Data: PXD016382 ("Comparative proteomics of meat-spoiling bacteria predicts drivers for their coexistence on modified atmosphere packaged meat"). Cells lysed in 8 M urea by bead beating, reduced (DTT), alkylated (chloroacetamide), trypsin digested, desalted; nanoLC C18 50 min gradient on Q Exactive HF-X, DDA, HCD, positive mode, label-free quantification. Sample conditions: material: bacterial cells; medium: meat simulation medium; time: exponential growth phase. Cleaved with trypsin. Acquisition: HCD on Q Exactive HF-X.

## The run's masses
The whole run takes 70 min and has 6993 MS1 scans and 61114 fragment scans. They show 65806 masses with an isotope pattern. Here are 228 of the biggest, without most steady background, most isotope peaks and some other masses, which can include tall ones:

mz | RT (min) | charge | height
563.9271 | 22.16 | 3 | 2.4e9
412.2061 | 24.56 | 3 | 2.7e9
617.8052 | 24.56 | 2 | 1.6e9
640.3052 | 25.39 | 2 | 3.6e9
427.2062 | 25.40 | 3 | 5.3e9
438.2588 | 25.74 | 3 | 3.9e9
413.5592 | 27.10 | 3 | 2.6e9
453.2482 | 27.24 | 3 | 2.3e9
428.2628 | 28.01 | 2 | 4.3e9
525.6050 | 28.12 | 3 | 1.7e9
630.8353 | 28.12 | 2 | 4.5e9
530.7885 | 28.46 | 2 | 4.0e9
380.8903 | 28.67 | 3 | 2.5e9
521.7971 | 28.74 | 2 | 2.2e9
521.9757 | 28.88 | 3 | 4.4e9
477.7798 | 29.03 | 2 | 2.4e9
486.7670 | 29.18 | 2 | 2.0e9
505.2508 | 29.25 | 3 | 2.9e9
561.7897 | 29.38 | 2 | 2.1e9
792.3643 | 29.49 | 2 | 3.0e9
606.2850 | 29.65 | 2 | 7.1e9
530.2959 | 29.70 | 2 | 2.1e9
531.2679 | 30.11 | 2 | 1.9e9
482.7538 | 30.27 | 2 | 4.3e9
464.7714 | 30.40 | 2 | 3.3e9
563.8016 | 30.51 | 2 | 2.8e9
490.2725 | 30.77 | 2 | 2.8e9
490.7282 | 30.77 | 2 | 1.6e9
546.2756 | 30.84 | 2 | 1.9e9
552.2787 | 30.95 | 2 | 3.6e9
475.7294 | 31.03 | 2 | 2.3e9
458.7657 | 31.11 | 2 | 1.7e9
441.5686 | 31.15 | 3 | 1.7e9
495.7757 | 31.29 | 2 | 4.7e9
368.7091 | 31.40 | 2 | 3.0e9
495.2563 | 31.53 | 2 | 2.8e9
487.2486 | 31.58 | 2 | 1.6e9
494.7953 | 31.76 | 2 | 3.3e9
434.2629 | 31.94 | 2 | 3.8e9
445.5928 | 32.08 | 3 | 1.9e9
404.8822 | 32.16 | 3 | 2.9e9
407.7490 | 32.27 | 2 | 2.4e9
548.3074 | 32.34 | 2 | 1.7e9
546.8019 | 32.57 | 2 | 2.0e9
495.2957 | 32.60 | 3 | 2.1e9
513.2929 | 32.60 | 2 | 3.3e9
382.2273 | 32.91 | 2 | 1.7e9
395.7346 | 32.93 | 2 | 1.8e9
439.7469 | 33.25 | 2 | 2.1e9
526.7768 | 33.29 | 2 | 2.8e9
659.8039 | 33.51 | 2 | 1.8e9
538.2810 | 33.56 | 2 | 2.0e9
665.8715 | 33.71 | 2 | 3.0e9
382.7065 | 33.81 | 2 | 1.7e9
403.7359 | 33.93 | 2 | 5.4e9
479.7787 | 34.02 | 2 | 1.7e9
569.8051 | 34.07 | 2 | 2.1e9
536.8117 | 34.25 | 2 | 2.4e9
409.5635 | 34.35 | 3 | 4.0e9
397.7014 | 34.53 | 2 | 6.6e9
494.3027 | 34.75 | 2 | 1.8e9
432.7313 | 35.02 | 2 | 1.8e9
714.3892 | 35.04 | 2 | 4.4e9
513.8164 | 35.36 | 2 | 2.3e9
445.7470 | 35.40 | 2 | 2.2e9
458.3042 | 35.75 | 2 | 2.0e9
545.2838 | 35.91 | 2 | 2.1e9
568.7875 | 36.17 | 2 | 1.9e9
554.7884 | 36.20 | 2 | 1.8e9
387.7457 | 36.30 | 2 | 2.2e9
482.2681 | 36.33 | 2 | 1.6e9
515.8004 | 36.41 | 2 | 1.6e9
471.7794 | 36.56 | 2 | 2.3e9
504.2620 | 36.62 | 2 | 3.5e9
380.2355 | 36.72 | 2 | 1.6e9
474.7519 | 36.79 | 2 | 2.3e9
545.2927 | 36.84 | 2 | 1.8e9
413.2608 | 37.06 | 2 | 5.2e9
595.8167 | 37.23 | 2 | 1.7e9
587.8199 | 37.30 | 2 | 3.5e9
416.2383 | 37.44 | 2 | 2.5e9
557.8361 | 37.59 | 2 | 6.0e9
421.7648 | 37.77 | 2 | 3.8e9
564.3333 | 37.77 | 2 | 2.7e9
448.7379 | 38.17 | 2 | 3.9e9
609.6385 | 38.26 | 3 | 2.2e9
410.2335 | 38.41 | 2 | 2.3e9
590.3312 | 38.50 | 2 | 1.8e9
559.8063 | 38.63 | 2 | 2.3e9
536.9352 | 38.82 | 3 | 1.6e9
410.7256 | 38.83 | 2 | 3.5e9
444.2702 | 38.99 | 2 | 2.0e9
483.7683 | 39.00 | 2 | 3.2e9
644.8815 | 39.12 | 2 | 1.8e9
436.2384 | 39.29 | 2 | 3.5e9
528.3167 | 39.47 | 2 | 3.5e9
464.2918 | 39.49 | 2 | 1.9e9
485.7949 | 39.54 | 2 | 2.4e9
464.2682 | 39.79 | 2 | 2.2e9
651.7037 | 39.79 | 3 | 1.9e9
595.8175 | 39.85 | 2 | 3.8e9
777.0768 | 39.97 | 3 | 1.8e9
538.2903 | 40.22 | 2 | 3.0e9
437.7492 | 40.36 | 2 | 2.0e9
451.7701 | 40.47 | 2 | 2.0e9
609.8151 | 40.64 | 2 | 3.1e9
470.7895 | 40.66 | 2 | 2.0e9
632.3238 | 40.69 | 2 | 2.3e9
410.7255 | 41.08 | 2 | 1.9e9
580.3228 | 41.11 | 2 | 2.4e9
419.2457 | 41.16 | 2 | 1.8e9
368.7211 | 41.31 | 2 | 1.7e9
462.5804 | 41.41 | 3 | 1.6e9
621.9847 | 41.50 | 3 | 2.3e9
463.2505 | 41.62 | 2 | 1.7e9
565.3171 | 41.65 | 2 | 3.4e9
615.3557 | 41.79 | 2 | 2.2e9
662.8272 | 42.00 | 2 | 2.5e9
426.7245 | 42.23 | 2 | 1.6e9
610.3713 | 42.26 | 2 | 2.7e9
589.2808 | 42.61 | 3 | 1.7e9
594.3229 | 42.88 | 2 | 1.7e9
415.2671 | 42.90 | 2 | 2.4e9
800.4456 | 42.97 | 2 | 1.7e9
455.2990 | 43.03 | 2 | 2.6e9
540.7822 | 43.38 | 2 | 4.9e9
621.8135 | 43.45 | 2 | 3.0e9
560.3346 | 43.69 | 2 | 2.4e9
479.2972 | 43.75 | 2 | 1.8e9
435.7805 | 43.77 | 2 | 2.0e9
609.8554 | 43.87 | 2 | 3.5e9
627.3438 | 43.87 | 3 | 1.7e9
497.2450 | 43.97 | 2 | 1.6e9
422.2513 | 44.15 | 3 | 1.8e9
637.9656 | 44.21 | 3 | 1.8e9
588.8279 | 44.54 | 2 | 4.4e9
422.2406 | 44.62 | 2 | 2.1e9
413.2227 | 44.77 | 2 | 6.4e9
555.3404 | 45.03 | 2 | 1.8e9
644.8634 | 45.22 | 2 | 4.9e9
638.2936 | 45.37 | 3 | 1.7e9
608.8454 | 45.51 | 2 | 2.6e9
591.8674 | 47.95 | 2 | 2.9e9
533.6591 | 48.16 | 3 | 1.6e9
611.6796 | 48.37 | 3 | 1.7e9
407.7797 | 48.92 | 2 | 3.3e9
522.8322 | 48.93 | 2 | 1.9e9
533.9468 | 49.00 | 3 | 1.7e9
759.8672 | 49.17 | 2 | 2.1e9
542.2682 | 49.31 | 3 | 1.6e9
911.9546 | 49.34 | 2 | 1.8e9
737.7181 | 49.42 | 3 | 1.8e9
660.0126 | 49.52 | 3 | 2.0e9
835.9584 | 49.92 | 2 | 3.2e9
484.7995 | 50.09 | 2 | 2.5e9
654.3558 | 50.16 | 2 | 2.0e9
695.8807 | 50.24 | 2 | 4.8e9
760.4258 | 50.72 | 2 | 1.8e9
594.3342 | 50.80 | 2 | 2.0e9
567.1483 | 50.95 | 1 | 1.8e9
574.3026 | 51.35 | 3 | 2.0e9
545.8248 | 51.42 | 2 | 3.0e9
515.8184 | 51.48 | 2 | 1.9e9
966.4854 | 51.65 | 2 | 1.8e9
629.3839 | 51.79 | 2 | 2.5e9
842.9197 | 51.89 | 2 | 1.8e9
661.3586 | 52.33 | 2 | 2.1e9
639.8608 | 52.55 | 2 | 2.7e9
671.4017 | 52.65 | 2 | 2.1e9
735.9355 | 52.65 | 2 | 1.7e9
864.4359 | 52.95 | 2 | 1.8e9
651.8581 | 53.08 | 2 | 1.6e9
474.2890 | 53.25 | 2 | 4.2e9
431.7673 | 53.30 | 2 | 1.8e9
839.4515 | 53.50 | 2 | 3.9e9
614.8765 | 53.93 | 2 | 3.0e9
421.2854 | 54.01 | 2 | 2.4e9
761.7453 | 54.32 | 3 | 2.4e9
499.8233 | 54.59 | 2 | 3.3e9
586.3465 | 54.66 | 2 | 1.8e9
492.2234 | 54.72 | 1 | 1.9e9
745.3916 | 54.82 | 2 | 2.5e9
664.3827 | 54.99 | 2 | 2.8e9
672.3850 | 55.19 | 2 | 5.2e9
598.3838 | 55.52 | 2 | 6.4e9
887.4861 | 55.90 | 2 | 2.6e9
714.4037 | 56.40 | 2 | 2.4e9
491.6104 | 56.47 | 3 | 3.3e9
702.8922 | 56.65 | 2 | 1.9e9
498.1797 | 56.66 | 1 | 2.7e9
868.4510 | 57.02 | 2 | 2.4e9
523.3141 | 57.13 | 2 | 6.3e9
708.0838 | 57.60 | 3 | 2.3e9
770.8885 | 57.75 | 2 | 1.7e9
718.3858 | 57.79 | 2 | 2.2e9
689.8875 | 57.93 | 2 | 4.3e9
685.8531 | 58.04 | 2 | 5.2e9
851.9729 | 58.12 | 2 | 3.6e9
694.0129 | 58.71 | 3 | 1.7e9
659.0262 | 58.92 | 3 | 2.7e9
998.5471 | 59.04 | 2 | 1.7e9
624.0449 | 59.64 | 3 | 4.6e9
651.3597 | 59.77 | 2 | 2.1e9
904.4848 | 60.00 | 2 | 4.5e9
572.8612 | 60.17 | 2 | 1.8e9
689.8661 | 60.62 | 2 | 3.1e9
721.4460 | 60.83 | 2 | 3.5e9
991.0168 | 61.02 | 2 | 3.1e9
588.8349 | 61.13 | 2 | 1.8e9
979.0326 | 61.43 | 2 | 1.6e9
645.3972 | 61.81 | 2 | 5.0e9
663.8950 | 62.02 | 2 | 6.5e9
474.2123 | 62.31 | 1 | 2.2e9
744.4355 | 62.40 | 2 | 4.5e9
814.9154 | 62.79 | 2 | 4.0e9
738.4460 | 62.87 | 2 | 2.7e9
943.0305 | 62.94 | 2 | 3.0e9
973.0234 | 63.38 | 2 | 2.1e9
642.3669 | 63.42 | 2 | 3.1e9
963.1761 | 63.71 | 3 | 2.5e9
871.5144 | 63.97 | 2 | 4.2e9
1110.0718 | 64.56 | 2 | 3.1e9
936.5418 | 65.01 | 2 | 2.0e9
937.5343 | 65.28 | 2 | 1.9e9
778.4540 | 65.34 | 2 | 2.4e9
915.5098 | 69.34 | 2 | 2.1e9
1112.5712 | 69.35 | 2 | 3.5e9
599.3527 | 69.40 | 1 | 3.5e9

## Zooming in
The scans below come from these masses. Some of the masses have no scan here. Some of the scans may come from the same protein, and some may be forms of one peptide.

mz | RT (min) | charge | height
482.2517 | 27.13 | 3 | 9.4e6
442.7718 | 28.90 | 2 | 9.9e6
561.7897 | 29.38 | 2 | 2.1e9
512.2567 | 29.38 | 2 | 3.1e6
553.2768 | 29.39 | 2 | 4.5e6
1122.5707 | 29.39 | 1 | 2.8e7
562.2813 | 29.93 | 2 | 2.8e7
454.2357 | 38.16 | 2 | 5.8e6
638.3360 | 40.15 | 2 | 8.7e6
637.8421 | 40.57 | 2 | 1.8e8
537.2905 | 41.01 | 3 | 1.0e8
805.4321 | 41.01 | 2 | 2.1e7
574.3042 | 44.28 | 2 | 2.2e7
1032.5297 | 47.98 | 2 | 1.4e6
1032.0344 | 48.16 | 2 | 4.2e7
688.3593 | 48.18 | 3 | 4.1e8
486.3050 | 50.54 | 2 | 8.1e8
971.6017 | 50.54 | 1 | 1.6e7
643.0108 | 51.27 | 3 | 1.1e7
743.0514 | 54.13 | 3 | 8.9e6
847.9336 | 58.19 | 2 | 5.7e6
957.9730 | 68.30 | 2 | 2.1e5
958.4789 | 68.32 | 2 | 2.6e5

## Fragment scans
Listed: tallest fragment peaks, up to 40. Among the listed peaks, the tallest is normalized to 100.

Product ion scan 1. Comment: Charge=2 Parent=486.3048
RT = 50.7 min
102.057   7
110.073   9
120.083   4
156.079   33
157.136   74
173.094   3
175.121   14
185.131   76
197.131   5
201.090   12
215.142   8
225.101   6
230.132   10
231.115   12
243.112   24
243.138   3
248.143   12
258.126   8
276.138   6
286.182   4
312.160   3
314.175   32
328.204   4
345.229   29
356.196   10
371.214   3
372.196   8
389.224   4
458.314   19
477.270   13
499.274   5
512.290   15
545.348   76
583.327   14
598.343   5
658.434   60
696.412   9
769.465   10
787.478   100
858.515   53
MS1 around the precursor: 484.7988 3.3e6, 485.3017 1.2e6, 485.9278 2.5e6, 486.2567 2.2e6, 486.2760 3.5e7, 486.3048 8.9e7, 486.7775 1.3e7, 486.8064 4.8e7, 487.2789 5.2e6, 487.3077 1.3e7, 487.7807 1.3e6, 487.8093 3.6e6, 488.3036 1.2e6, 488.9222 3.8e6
Possible peptides: {"LAELSLGLR": "near certain, 99%"}
Fragment annotation: E immonium (102.057); a2 (157.136); internal AE-CO (173.094); y1 (175.121); b2 (185.131); internal AE (201.090); internal EL-CO (215.142); internal EL (243.138); a3 (286.182); b3 (314.175); y3-NH3 (328.204); y3 (345.229); y4 (458.314); y5 (545.348); y6 (658.434); y7-H2O (769.465); y7 (787.478); y8 (858.515)

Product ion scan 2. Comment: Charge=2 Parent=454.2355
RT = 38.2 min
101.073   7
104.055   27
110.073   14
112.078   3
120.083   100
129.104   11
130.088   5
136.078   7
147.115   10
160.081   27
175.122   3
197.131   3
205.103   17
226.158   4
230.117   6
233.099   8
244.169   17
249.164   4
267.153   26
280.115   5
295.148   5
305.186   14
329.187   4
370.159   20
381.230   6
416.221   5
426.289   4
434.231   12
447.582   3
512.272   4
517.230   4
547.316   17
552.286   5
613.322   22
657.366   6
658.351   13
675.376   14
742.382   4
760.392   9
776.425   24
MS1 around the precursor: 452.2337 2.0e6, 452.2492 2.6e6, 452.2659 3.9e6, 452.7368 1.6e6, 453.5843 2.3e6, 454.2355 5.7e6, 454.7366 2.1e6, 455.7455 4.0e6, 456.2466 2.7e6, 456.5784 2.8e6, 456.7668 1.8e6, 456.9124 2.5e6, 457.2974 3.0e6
Possible peptides: {"MTQSELAK": "very likely, 85%"}
Fragment annotation: Q immonium (101.073); M immonium (104.055); y1-H2O (129.104); y1-NH3 (130.088); y1 (147.115); a2 (205.103); b2 (233.099); y6-H2O++ (329.187); y5 (547.316); y6-H2O (657.366); y6-NH3 (658.351); y6 (675.376); y7 (776.425)

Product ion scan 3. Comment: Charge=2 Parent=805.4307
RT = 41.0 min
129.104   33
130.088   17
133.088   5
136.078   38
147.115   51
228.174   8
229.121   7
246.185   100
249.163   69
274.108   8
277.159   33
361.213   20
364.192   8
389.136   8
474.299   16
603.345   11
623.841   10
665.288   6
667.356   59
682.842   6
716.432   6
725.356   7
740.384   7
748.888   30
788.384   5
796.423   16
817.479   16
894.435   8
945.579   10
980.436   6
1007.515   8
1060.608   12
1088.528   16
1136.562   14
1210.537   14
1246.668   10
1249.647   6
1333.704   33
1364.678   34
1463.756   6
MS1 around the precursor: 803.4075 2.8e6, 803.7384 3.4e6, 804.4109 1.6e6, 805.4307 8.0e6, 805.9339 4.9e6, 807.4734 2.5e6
Possible peptides: {"LYSGEDKTIEIDVK": "near certain, 99%"}
Fragment annotation: y1-H2O (129.104); y1-NH3 (130.088); Y immonium (136.078); y1 (147.115); y2-H2O (228.174); internal ID (229.121); y2 (246.185); a2 (249.163); internal SGE (274.108); b2 (277.159); y3 (361.213); b3 (364.192); internal SGED (389.136); y4 (474.299); y5 (603.345); y11++ (623.841); b6 (665.288); y12++ (667.356); b12++ (682.842); y6 (716.432); y13++ (748.888); precursor-H2O++ (796.423); y7 (817.479); b8 (894.435); y8 (945.579); b9 (1007.515); y9 (1060.608); b10 (1136.562); y11 (1246.668); b11 (1249.647); y12 (1333.704); b12 (1364.678); b13 (1463.756)

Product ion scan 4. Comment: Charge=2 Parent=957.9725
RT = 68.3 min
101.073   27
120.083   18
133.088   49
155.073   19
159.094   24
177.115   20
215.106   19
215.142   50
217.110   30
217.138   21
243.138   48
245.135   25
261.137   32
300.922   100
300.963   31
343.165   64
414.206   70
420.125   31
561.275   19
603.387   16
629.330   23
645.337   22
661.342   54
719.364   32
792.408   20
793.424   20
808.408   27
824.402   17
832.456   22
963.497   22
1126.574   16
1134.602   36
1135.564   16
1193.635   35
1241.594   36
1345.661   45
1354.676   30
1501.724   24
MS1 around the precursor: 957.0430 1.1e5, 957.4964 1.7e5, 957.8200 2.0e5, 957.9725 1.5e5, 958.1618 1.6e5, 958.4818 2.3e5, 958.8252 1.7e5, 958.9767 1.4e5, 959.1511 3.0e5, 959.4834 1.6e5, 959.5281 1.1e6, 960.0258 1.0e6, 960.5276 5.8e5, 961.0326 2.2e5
Possible peptides: {"DVQAFLDYMLTDEVQK": "near certain, 99%"}
Fragment annotation: Q immonium (101.073); F immonium (120.083); b2 (215.106); b3 (343.165); b4 (414.206); b5 (561.275); y6 (719.364); y7 (832.456); y8 (963.497); y9 (1126.574); y10 (1241.594); y11 (1354.676); y12 (1501.724)

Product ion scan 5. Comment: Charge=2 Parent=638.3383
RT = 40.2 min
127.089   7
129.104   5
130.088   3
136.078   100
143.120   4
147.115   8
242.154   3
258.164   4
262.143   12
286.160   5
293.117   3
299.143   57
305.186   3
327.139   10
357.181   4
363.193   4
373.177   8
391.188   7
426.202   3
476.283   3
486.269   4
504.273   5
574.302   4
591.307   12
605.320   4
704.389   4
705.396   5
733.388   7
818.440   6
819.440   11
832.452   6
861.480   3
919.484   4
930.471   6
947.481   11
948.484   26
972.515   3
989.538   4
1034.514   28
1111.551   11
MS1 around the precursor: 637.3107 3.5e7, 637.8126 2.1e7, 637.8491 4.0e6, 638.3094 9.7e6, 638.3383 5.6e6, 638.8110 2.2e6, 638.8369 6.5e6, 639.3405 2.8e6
Possible peptides: {"AGIN[Deamidated]SVQELTDK": "near certain, 99%"}
Fragment annotation: y1-H2O (129.104); y1-NH3 (130.088); y1 (147.115); b3 (242.154); y2 (262.143); b4 (357.181); y3 (363.193); b5-H2O (426.202); y4 (476.283); y10++ (574.302); y5 (605.320); y6 (733.388); y7 (832.452); y8 (919.484); y9 (1034.514); b11-H2O (1111.551)

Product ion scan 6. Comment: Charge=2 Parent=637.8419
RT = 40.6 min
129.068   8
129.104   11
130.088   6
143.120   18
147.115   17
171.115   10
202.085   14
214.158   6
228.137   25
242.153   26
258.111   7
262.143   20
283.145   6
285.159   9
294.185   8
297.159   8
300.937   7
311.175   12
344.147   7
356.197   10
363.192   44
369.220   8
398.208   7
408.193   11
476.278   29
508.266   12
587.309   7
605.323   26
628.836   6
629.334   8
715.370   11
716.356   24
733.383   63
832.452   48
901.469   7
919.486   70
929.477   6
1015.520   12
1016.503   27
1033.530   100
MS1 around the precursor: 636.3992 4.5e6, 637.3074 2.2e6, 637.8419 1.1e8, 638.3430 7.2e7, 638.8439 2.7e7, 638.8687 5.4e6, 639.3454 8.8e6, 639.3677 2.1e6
Compared with scan 5, this peptide measures about 0.99 Da lighter. Shared peaks include that scan's y1, y2, y3, y4, y5, y6, y7 and y8. Shifted by that mass: that scan's b4 to 356.197, y9 to 1033.530.
Possible peptides: {"AGINSVQELTDK": "near certain, 99%"}
Fragment annotation: b2 (129.068); y1-H2O (129.104); y1-NH3 (130.088); internal GI-CO (143.120); y1 (147.115); internal GI (171.115); internal NS (202.085); a3 (214.158); internal IN (228.137); b3 (242.153); internal QE (258.111); y2 (262.143); internal GIN (285.159); b4 (356.197); y3 (363.192); y4 (476.278); y9-H2O++ (508.266); y5-H2O (587.309); y5 (605.323); precursor-H2O++ (628.836); precursor-NH3++ (629.334); y6-H2O (715.370); y6-NH3 (716.356); y6 (733.383); y7 (832.452); y8-H2O (901.469); y8 (919.486); y9-H2O (1015.520); y9-NH3 (1016.503); y9 (1033.530)

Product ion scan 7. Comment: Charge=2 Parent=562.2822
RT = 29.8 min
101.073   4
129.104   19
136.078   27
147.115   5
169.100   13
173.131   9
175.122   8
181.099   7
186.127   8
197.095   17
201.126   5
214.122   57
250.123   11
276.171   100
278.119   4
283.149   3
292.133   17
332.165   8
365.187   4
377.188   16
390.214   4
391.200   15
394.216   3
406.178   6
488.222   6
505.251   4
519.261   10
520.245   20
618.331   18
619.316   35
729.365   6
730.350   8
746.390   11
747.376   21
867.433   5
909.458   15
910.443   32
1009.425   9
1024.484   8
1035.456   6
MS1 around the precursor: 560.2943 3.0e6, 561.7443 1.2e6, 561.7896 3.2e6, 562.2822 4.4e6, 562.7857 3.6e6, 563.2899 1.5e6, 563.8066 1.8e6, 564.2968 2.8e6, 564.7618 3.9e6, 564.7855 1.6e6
Possible peptides: {"VNYQVEN[Deamidated]TR": "near certain, 99%"}
Fragment annotation: Q immonium (101.073); Y immonium (136.078); y1 (175.122); a2 (186.127); b2-NH3 (197.095); b2 (214.122); internal NY-CO (250.123); y2 (276.171); internal NY (278.119); internal YQ (292.133); y6-H2O++ (365.187); b3 (377.188); y3 (391.200); internal NYQ (406.178); b4-NH3 (488.222); b4 (505.251); y4 (520.245); y5 (619.316); y6-H2O (729.365); y6-NH3 (730.350); y6 (747.376); y7 (910.443); y8 (1024.484)

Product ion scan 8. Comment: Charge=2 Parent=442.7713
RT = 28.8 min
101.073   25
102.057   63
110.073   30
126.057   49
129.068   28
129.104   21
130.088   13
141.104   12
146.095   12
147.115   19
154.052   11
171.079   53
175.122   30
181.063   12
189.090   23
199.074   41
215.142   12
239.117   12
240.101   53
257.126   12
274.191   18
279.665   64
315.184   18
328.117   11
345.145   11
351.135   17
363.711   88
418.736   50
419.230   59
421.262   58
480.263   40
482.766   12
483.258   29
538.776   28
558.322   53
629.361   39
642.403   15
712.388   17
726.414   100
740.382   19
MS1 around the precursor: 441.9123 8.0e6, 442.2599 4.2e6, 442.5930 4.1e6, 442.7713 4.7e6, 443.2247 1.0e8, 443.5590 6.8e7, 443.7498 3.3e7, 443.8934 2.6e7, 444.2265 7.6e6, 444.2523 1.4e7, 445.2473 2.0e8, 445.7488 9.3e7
Possible peptides: {"IEIEKPR": "very likely, 90%"}
Fragment annotation: y1 (175.122); a2 (215.142); y5 (642.403)

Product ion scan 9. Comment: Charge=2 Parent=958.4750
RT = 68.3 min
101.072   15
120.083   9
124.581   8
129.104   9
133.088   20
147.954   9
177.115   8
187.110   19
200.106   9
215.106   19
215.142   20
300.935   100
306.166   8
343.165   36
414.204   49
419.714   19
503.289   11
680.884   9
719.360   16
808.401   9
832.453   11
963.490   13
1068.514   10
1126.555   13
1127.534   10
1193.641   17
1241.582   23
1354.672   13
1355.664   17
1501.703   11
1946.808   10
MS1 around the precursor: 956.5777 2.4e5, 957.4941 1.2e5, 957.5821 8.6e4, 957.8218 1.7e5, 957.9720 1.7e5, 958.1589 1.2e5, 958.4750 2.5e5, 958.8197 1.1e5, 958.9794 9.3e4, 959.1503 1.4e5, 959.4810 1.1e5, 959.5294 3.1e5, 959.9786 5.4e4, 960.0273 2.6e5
Possible peptides: {"DVQAFLDYMLTDEVQK with an M+1 precursor": "near certain, 99%"}
Fragment annotation: Q immonium (101.072); F immonium (120.083); y1-H2O (129.104); a2 (187.110); internal QA (200.106); b2 (215.106); internal LT (215.142); b3 (343.165); b4 (414.204); y4 (503.289); y6 (719.360); y7 (832.453); y8 (963.490); y9 (1126.555); y10 (1241.582); y11 (1354.672); y11 13C (1355.664)

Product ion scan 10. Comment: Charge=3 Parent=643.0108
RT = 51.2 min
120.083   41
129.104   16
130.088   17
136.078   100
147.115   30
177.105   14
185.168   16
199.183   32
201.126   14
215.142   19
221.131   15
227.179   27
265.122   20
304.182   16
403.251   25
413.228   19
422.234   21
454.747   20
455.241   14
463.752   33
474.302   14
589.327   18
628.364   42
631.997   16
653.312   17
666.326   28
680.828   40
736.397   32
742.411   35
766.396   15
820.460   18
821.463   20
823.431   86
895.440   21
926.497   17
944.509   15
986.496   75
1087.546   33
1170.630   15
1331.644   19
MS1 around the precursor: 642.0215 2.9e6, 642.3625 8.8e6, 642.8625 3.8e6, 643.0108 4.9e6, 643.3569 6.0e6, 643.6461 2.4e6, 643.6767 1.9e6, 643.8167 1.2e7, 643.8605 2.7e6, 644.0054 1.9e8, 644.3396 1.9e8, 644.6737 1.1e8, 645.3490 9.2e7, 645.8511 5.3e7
Possible peptides: no peptide assigned

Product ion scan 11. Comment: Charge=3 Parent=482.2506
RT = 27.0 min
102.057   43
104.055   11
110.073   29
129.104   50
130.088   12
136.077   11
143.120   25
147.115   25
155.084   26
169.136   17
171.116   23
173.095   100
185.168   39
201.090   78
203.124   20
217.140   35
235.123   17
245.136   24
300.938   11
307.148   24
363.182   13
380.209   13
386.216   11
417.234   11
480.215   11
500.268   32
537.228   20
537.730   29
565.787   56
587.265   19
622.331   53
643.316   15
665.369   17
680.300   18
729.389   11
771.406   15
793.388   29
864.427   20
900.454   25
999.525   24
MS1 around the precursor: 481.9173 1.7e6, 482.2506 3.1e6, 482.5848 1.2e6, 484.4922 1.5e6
Possible peptides: {"AEIMVEKEETHK with an M+1 precursor": "near certain, 99%"}
Fragment annotation: E immonium (102.057); M immonium (104.055); H immonium (110.073); y1-H2O (129.104); y1-NH3 (130.088); y1 (147.115); a2 (173.095); b2 (201.090); internal IM-CO (217.140); internal IM (245.136); y8++ (500.268); y9++ (565.787); y10++ (622.331); y5 (643.316); y6 (771.406); y7 (900.454); y8 (999.525)

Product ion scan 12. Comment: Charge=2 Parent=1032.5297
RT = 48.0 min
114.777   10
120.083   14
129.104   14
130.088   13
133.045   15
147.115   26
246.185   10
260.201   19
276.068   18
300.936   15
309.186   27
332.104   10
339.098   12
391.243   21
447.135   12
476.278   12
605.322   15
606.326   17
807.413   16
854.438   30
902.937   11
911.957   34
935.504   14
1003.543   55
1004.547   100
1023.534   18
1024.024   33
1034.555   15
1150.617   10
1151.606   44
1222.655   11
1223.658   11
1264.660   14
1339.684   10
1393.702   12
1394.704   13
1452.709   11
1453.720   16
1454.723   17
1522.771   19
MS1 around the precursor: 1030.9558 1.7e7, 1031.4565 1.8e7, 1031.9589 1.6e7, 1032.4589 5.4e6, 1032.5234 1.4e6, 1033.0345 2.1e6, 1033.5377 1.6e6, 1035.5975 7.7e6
Compared with scan 5, this peptide measures about 788.38 Da heavier. Recurring here: that scan's y1. Shifted by that mass: that scan's y4 to 1264.660 (y11 here), y5 to 1393.702 (y12 here).
Possible peptides: {"AGIN[Deamidated]SVQELTDKSEAEMIK": "very likely, 85%", "AGINSVQ[Deamidated]ELTDKSEAEMIK": "long shot, 5%"}
These differ only in where the modification sits.
Fragment annotation (best match): y1-H2O (129.104); y1-NH3 (130.088); y1 (147.115); y2 (260.201); y3 (391.243); y7 (807.413); y15++ (854.438); y16-H2O++ (902.937); y16++ (911.957); y8 (935.504); precursor-H2O++ (1023.534); precursor-NH3++ (1024.024); y11 (1264.660); y12 (1393.702); y12 13C (1394.704)

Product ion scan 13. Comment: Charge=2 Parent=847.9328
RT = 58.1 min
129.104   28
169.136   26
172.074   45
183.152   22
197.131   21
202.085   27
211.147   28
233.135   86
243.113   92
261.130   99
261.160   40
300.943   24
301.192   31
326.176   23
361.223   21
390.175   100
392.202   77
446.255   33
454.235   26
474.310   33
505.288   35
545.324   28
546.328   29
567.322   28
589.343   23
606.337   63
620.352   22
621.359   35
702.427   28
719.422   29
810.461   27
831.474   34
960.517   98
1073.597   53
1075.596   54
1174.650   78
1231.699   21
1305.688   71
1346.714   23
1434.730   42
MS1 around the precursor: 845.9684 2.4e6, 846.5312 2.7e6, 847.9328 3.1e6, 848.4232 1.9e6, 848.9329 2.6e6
Possible peptides: {"M[Oxidation]LEMTIEELDLSVR": "near certain, 99%"}
Fragment annotation: b2-CH4SO (197.131); a2 (233.135); b2 (261.130); b3-CH4SO (326.176); y3 (361.223); b3 (390.175); y4 (474.310); y5 (589.343); y6 (702.427); y7 (831.474); y8 (960.517); y9 (1073.597); y10 (1174.650); y11 (1305.688); y12 (1434.730)

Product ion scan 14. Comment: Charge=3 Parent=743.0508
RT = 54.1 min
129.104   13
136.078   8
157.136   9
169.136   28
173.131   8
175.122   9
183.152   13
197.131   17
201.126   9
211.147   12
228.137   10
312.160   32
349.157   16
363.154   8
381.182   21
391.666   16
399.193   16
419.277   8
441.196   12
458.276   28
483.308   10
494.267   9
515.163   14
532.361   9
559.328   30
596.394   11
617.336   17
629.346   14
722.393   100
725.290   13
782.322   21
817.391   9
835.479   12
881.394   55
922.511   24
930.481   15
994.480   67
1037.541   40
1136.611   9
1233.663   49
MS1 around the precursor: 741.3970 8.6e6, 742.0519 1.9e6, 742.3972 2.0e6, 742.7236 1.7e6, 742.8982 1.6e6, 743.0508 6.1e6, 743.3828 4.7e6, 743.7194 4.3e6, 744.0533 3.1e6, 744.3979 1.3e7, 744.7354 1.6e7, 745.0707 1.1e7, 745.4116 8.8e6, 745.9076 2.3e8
Possible peptides: {"HDDM[Oxidation]PIGVLPVDSIYTPVSR": "near certain, 99%"}
Fragment annotation: Y immonium (136.078); internal PV-CO (169.136); internal SI-CO (173.131); y1 (175.122); internal PI-CO (183.152); internal PV (197.131); internal SI (201.126); internal PI (211.147); internal PVD (312.160); b6++ (363.154); b7++ (391.666); internal PVDS (399.193); b8++ (441.196); y4 (458.276); b4 (515.163); y5 (559.328); y11++ (617.336); y6 (722.393); b7 (782.322); b8-CH4SO (817.391); y7 (835.479); b8 (881.394); y8 (922.511); b9-CH4SO (930.481); b9 (994.480); y9 (1037.541); y10 (1136.611); y11 (1233.663)

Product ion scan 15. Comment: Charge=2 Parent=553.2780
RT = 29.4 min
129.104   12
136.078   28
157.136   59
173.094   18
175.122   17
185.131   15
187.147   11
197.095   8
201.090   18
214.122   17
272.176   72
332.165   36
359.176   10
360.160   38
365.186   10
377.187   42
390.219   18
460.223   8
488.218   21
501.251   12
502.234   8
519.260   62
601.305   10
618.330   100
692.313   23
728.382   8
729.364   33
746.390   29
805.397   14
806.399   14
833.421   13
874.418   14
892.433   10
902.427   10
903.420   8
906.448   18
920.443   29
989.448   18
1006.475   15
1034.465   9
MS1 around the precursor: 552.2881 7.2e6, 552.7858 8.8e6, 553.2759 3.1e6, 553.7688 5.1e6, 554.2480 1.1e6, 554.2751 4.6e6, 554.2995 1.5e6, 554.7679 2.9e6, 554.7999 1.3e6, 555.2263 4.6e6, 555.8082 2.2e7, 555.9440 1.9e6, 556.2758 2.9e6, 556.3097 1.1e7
Possible peptides: {"VNYQ[Ammonia-loss]VENTR": "toss-up, 40%", "VN[Ammonia-loss]YQVENTR": "long shot, 10%"}
These differ only in where the modification sits.
Fragment annotation (best match): Y immonium (136.078); y1 (175.122); b2-NH3 (197.095); b2 (214.122); b3-H2O (359.176); b3-NH3 (360.160); y6++ (365.186); b3 (377.187); y3 (390.219); a4 (460.223); b4 (488.218); y4-H2O (501.251); y4-NH3 (502.234); y4 (519.260); y5-NH3 (601.305); y5 (618.330); y6 (729.364); y7-H2O (874.418); y7 (892.433); y8-NH3 (989.448); y8 (1006.475)

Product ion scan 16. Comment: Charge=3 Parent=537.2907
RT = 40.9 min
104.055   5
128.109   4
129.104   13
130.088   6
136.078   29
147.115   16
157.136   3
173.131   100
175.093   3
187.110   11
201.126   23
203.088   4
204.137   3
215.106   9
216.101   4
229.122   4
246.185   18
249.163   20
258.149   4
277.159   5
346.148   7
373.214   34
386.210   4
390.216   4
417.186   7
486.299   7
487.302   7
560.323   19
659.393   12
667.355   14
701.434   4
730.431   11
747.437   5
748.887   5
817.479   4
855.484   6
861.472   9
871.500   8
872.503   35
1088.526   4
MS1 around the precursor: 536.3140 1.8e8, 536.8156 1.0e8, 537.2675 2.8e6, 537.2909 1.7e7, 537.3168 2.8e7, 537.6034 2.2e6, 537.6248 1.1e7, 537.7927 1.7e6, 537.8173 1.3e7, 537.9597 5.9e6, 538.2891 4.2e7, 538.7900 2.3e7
The same neutral mass as scan 3, in a different charge state and at about the same time. Shared peaks include that scan's b2, y1, y2, y7, y12++ and y13++.
Possible peptides: {"LYSGEDKTIEIDVK": "very likely, 90%"}
Fragment annotation: y1-H2O (129.104); y1-NH3 (130.088); Y immonium (136.078); y1 (147.115); y2 (246.185); a2 (249.163); b2 (277.159); y12++ (667.355); y13++ (748.887); y7 (817.479)
Apparently also in the isolation window: DVMAVGISQR, charge 2, m/z 538.29; its peaks: b2 (215.106); b3 (346.148); y3 (390.216); b4 (417.186); y5 (560.323); y6 (659.393); y7 (730.431); y8 (861.472)

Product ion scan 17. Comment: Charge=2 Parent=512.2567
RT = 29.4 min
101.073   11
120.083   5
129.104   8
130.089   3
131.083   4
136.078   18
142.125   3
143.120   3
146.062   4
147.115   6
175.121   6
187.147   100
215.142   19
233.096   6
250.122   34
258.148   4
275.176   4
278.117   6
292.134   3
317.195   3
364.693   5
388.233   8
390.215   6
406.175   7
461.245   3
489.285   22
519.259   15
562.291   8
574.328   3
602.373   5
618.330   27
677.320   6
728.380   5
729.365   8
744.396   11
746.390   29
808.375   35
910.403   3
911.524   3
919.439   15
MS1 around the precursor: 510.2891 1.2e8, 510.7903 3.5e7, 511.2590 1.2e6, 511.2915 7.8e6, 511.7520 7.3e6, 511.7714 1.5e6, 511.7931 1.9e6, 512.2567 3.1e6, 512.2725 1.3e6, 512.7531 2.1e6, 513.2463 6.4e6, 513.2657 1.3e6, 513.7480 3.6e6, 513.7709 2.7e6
Possible peptides: {"NYQVENTR": "near certain, 99%"}
Fragment annotation: Q immonium (101.073); Y immonium (136.078); y1 (175.121); a2 (250.122); b2 (278.117); y6-H2O++ (364.693); y3 (390.215); b3 (406.175); y4 (519.259); y5 (618.330); y6-H2O (728.380); y6-NH3 (729.365); y6 (746.390)

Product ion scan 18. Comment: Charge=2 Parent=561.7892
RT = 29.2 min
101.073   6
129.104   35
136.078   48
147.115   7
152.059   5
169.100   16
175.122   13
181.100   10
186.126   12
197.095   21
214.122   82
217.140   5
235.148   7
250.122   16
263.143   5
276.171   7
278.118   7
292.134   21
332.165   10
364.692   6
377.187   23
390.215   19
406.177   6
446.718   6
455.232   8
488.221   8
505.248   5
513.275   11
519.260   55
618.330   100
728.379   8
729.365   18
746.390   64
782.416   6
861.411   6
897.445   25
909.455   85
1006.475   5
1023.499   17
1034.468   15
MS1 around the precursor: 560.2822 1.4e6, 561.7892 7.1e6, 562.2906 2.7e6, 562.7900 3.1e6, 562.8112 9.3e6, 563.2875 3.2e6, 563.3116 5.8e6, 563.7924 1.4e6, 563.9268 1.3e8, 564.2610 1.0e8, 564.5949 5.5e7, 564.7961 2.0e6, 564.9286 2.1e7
Compared with scan 7, the neutral mass is about 0.99 Da lighter. Shared peaks include scan 7's b2, b3, b4, y1 and y2. Shifted by that mass: scan 7's y3 to 390.215, y4 to 519.260, y5 to 618.330, y6 to 746.390, y7 to 909.455.
Possible peptides: {"VNYQVENTR": "near certain, 99%"}
Fragment annotation: Q immonium (101.073); Y immonium (136.078); y1 (175.122); a2 (186.126); b2-NH3 (197.095); b2 (214.122); internal NY-CO (250.122); y2 (276.171); internal NY (278.118); internal YQ (292.134); y6-H2O++ (364.692); b3 (377.187); y3 (390.215); internal NYQ (406.177); y7-NH3++ (446.718); y7++ (455.232); b4-NH3 (488.221); b4 (505.248); y4 (519.260); y5 (618.330); y6-H2O (728.379); y6-NH3 (729.365); y6 (746.390); y7 (909.455); y8-NH3 (1006.475); y8 (1023.499)

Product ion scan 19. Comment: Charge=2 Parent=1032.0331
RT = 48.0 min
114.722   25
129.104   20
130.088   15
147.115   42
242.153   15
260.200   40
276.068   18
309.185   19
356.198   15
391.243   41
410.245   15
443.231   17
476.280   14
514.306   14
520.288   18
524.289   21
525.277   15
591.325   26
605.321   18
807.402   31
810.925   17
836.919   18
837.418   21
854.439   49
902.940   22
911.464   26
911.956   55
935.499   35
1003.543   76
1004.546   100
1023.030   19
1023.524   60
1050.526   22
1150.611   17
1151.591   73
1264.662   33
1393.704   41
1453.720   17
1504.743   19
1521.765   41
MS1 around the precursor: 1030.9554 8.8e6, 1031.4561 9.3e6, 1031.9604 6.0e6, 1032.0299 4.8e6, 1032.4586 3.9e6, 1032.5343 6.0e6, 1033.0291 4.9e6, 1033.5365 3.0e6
Relative to scan 12, this peptide measures about 0.99 Da lighter. Shared peaks include scan 12's y1, y2, y3, y7, y8, y11, y12 and y15++. Moved by the same mass, divided by the ion's charge: that scan's y16++ to 911.464.
Possible peptides: {"AGINSVQELTDKSEAEMIK": "near certain, 99%"}
Fragment annotation: y1-H2O (129.104); y1-NH3 (130.088); y1 (147.115); b3 (242.153); y2 (260.200); b4 (356.198); y3 (391.243); b5 (443.231); y4 (520.288); b6-H2O (524.289); b6-NH3 (525.277); y5 (591.325); y7 (807.402); y14++ (810.925); b16++ (836.919); b16++ 13C (837.418); y15++ (854.439); y16-NH3++ (902.940); y16++ (911.464); y8 (935.499); precursor-H2O++ (1023.030); precursor-NH3++ (1023.524); y9 (1050.526); y11 (1264.662); y12 (1393.704); y13-NH3 (1504.743); y13 (1521.765)
Apparently also in the isolation window: GNC[Carbamidomethyl]DYDDAFPTTVETEVK, charge 2, m/z 1030.96; its peaks: y4 (476.280); y5 (605.321); y9 (1003.543); y10 (1150.611)

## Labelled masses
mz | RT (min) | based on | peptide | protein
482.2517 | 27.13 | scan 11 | AEIMVEKEETHK with an M+1 precursor | rpoA
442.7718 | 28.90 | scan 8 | IEIEKPR | rpoA
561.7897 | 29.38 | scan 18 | VNYQVENTR | rpoA
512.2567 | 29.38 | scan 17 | NYQVENTR | rpoA
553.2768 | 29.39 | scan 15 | VNYQ[Ammonia-loss]VENTR (only a guess) | rpoA, if the peptide is right
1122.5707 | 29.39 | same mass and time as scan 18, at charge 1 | VNYQVENTR | rpoA
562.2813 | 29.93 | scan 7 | VNYQVEN[Deamidated]TR | rpoA
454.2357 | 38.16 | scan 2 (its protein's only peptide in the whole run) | MTQSELAK | XRE family transcriptional regulator (A0A1D2LCU2) (rests on one peptide)
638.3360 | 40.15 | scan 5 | AGIN[Deamidated]SVQELTDK | rpoA
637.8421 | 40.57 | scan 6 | AGINSVQELTDK | rpoA
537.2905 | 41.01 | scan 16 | LYSGEDKTIEIDVK | rpoA
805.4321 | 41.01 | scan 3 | LYSGEDKTIEIDVK | rpoA
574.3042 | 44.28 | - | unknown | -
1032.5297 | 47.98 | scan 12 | AGIN[Deamidated]SVQELTDKSEAEMIK (site uncertain) | rpoA
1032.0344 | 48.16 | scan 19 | AGINSVQELTDKSEAEMIK | rpoA
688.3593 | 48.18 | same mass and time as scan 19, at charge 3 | AGINSVQELTDKSEAEMIK | rpoA
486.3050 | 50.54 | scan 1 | LAELSLGLR | rpoA
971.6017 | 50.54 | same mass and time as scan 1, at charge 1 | LAELSLGLR | rpoA
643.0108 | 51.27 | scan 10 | unknown | -
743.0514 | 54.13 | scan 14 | HDDM[Oxidation]PIGVLPVDSIYTPVSR | rpoA
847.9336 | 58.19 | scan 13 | M[Oxidation]LEMTIEELDLSVR | rpoA
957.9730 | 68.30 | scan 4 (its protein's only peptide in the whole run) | DVQAFLDYMLTDEVQK | Phosphate-binding protein (A0A5F0N5T7) (rests on one peptide)
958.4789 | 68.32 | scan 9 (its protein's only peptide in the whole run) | DVQAFLDYMLTDEVQK with an M+1 precursor | Phosphate-binding protein (A0A5F0N5T7) (rests on one peptide)

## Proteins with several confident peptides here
- Scans 1, 3, 5, 6, 7, 8, 11, 12, 13, 14, 16, 17, 18 and 19: 10 peptides of DNA-directed RNA polymerase subunit alpha (rpoA, A0A2R7ZUH6). These scans cover residues 2-8, 89-102, 156-184, 234-245, 248-261, 269-287 and 303-311 of its 314 residues. Scan 15 may belong here too.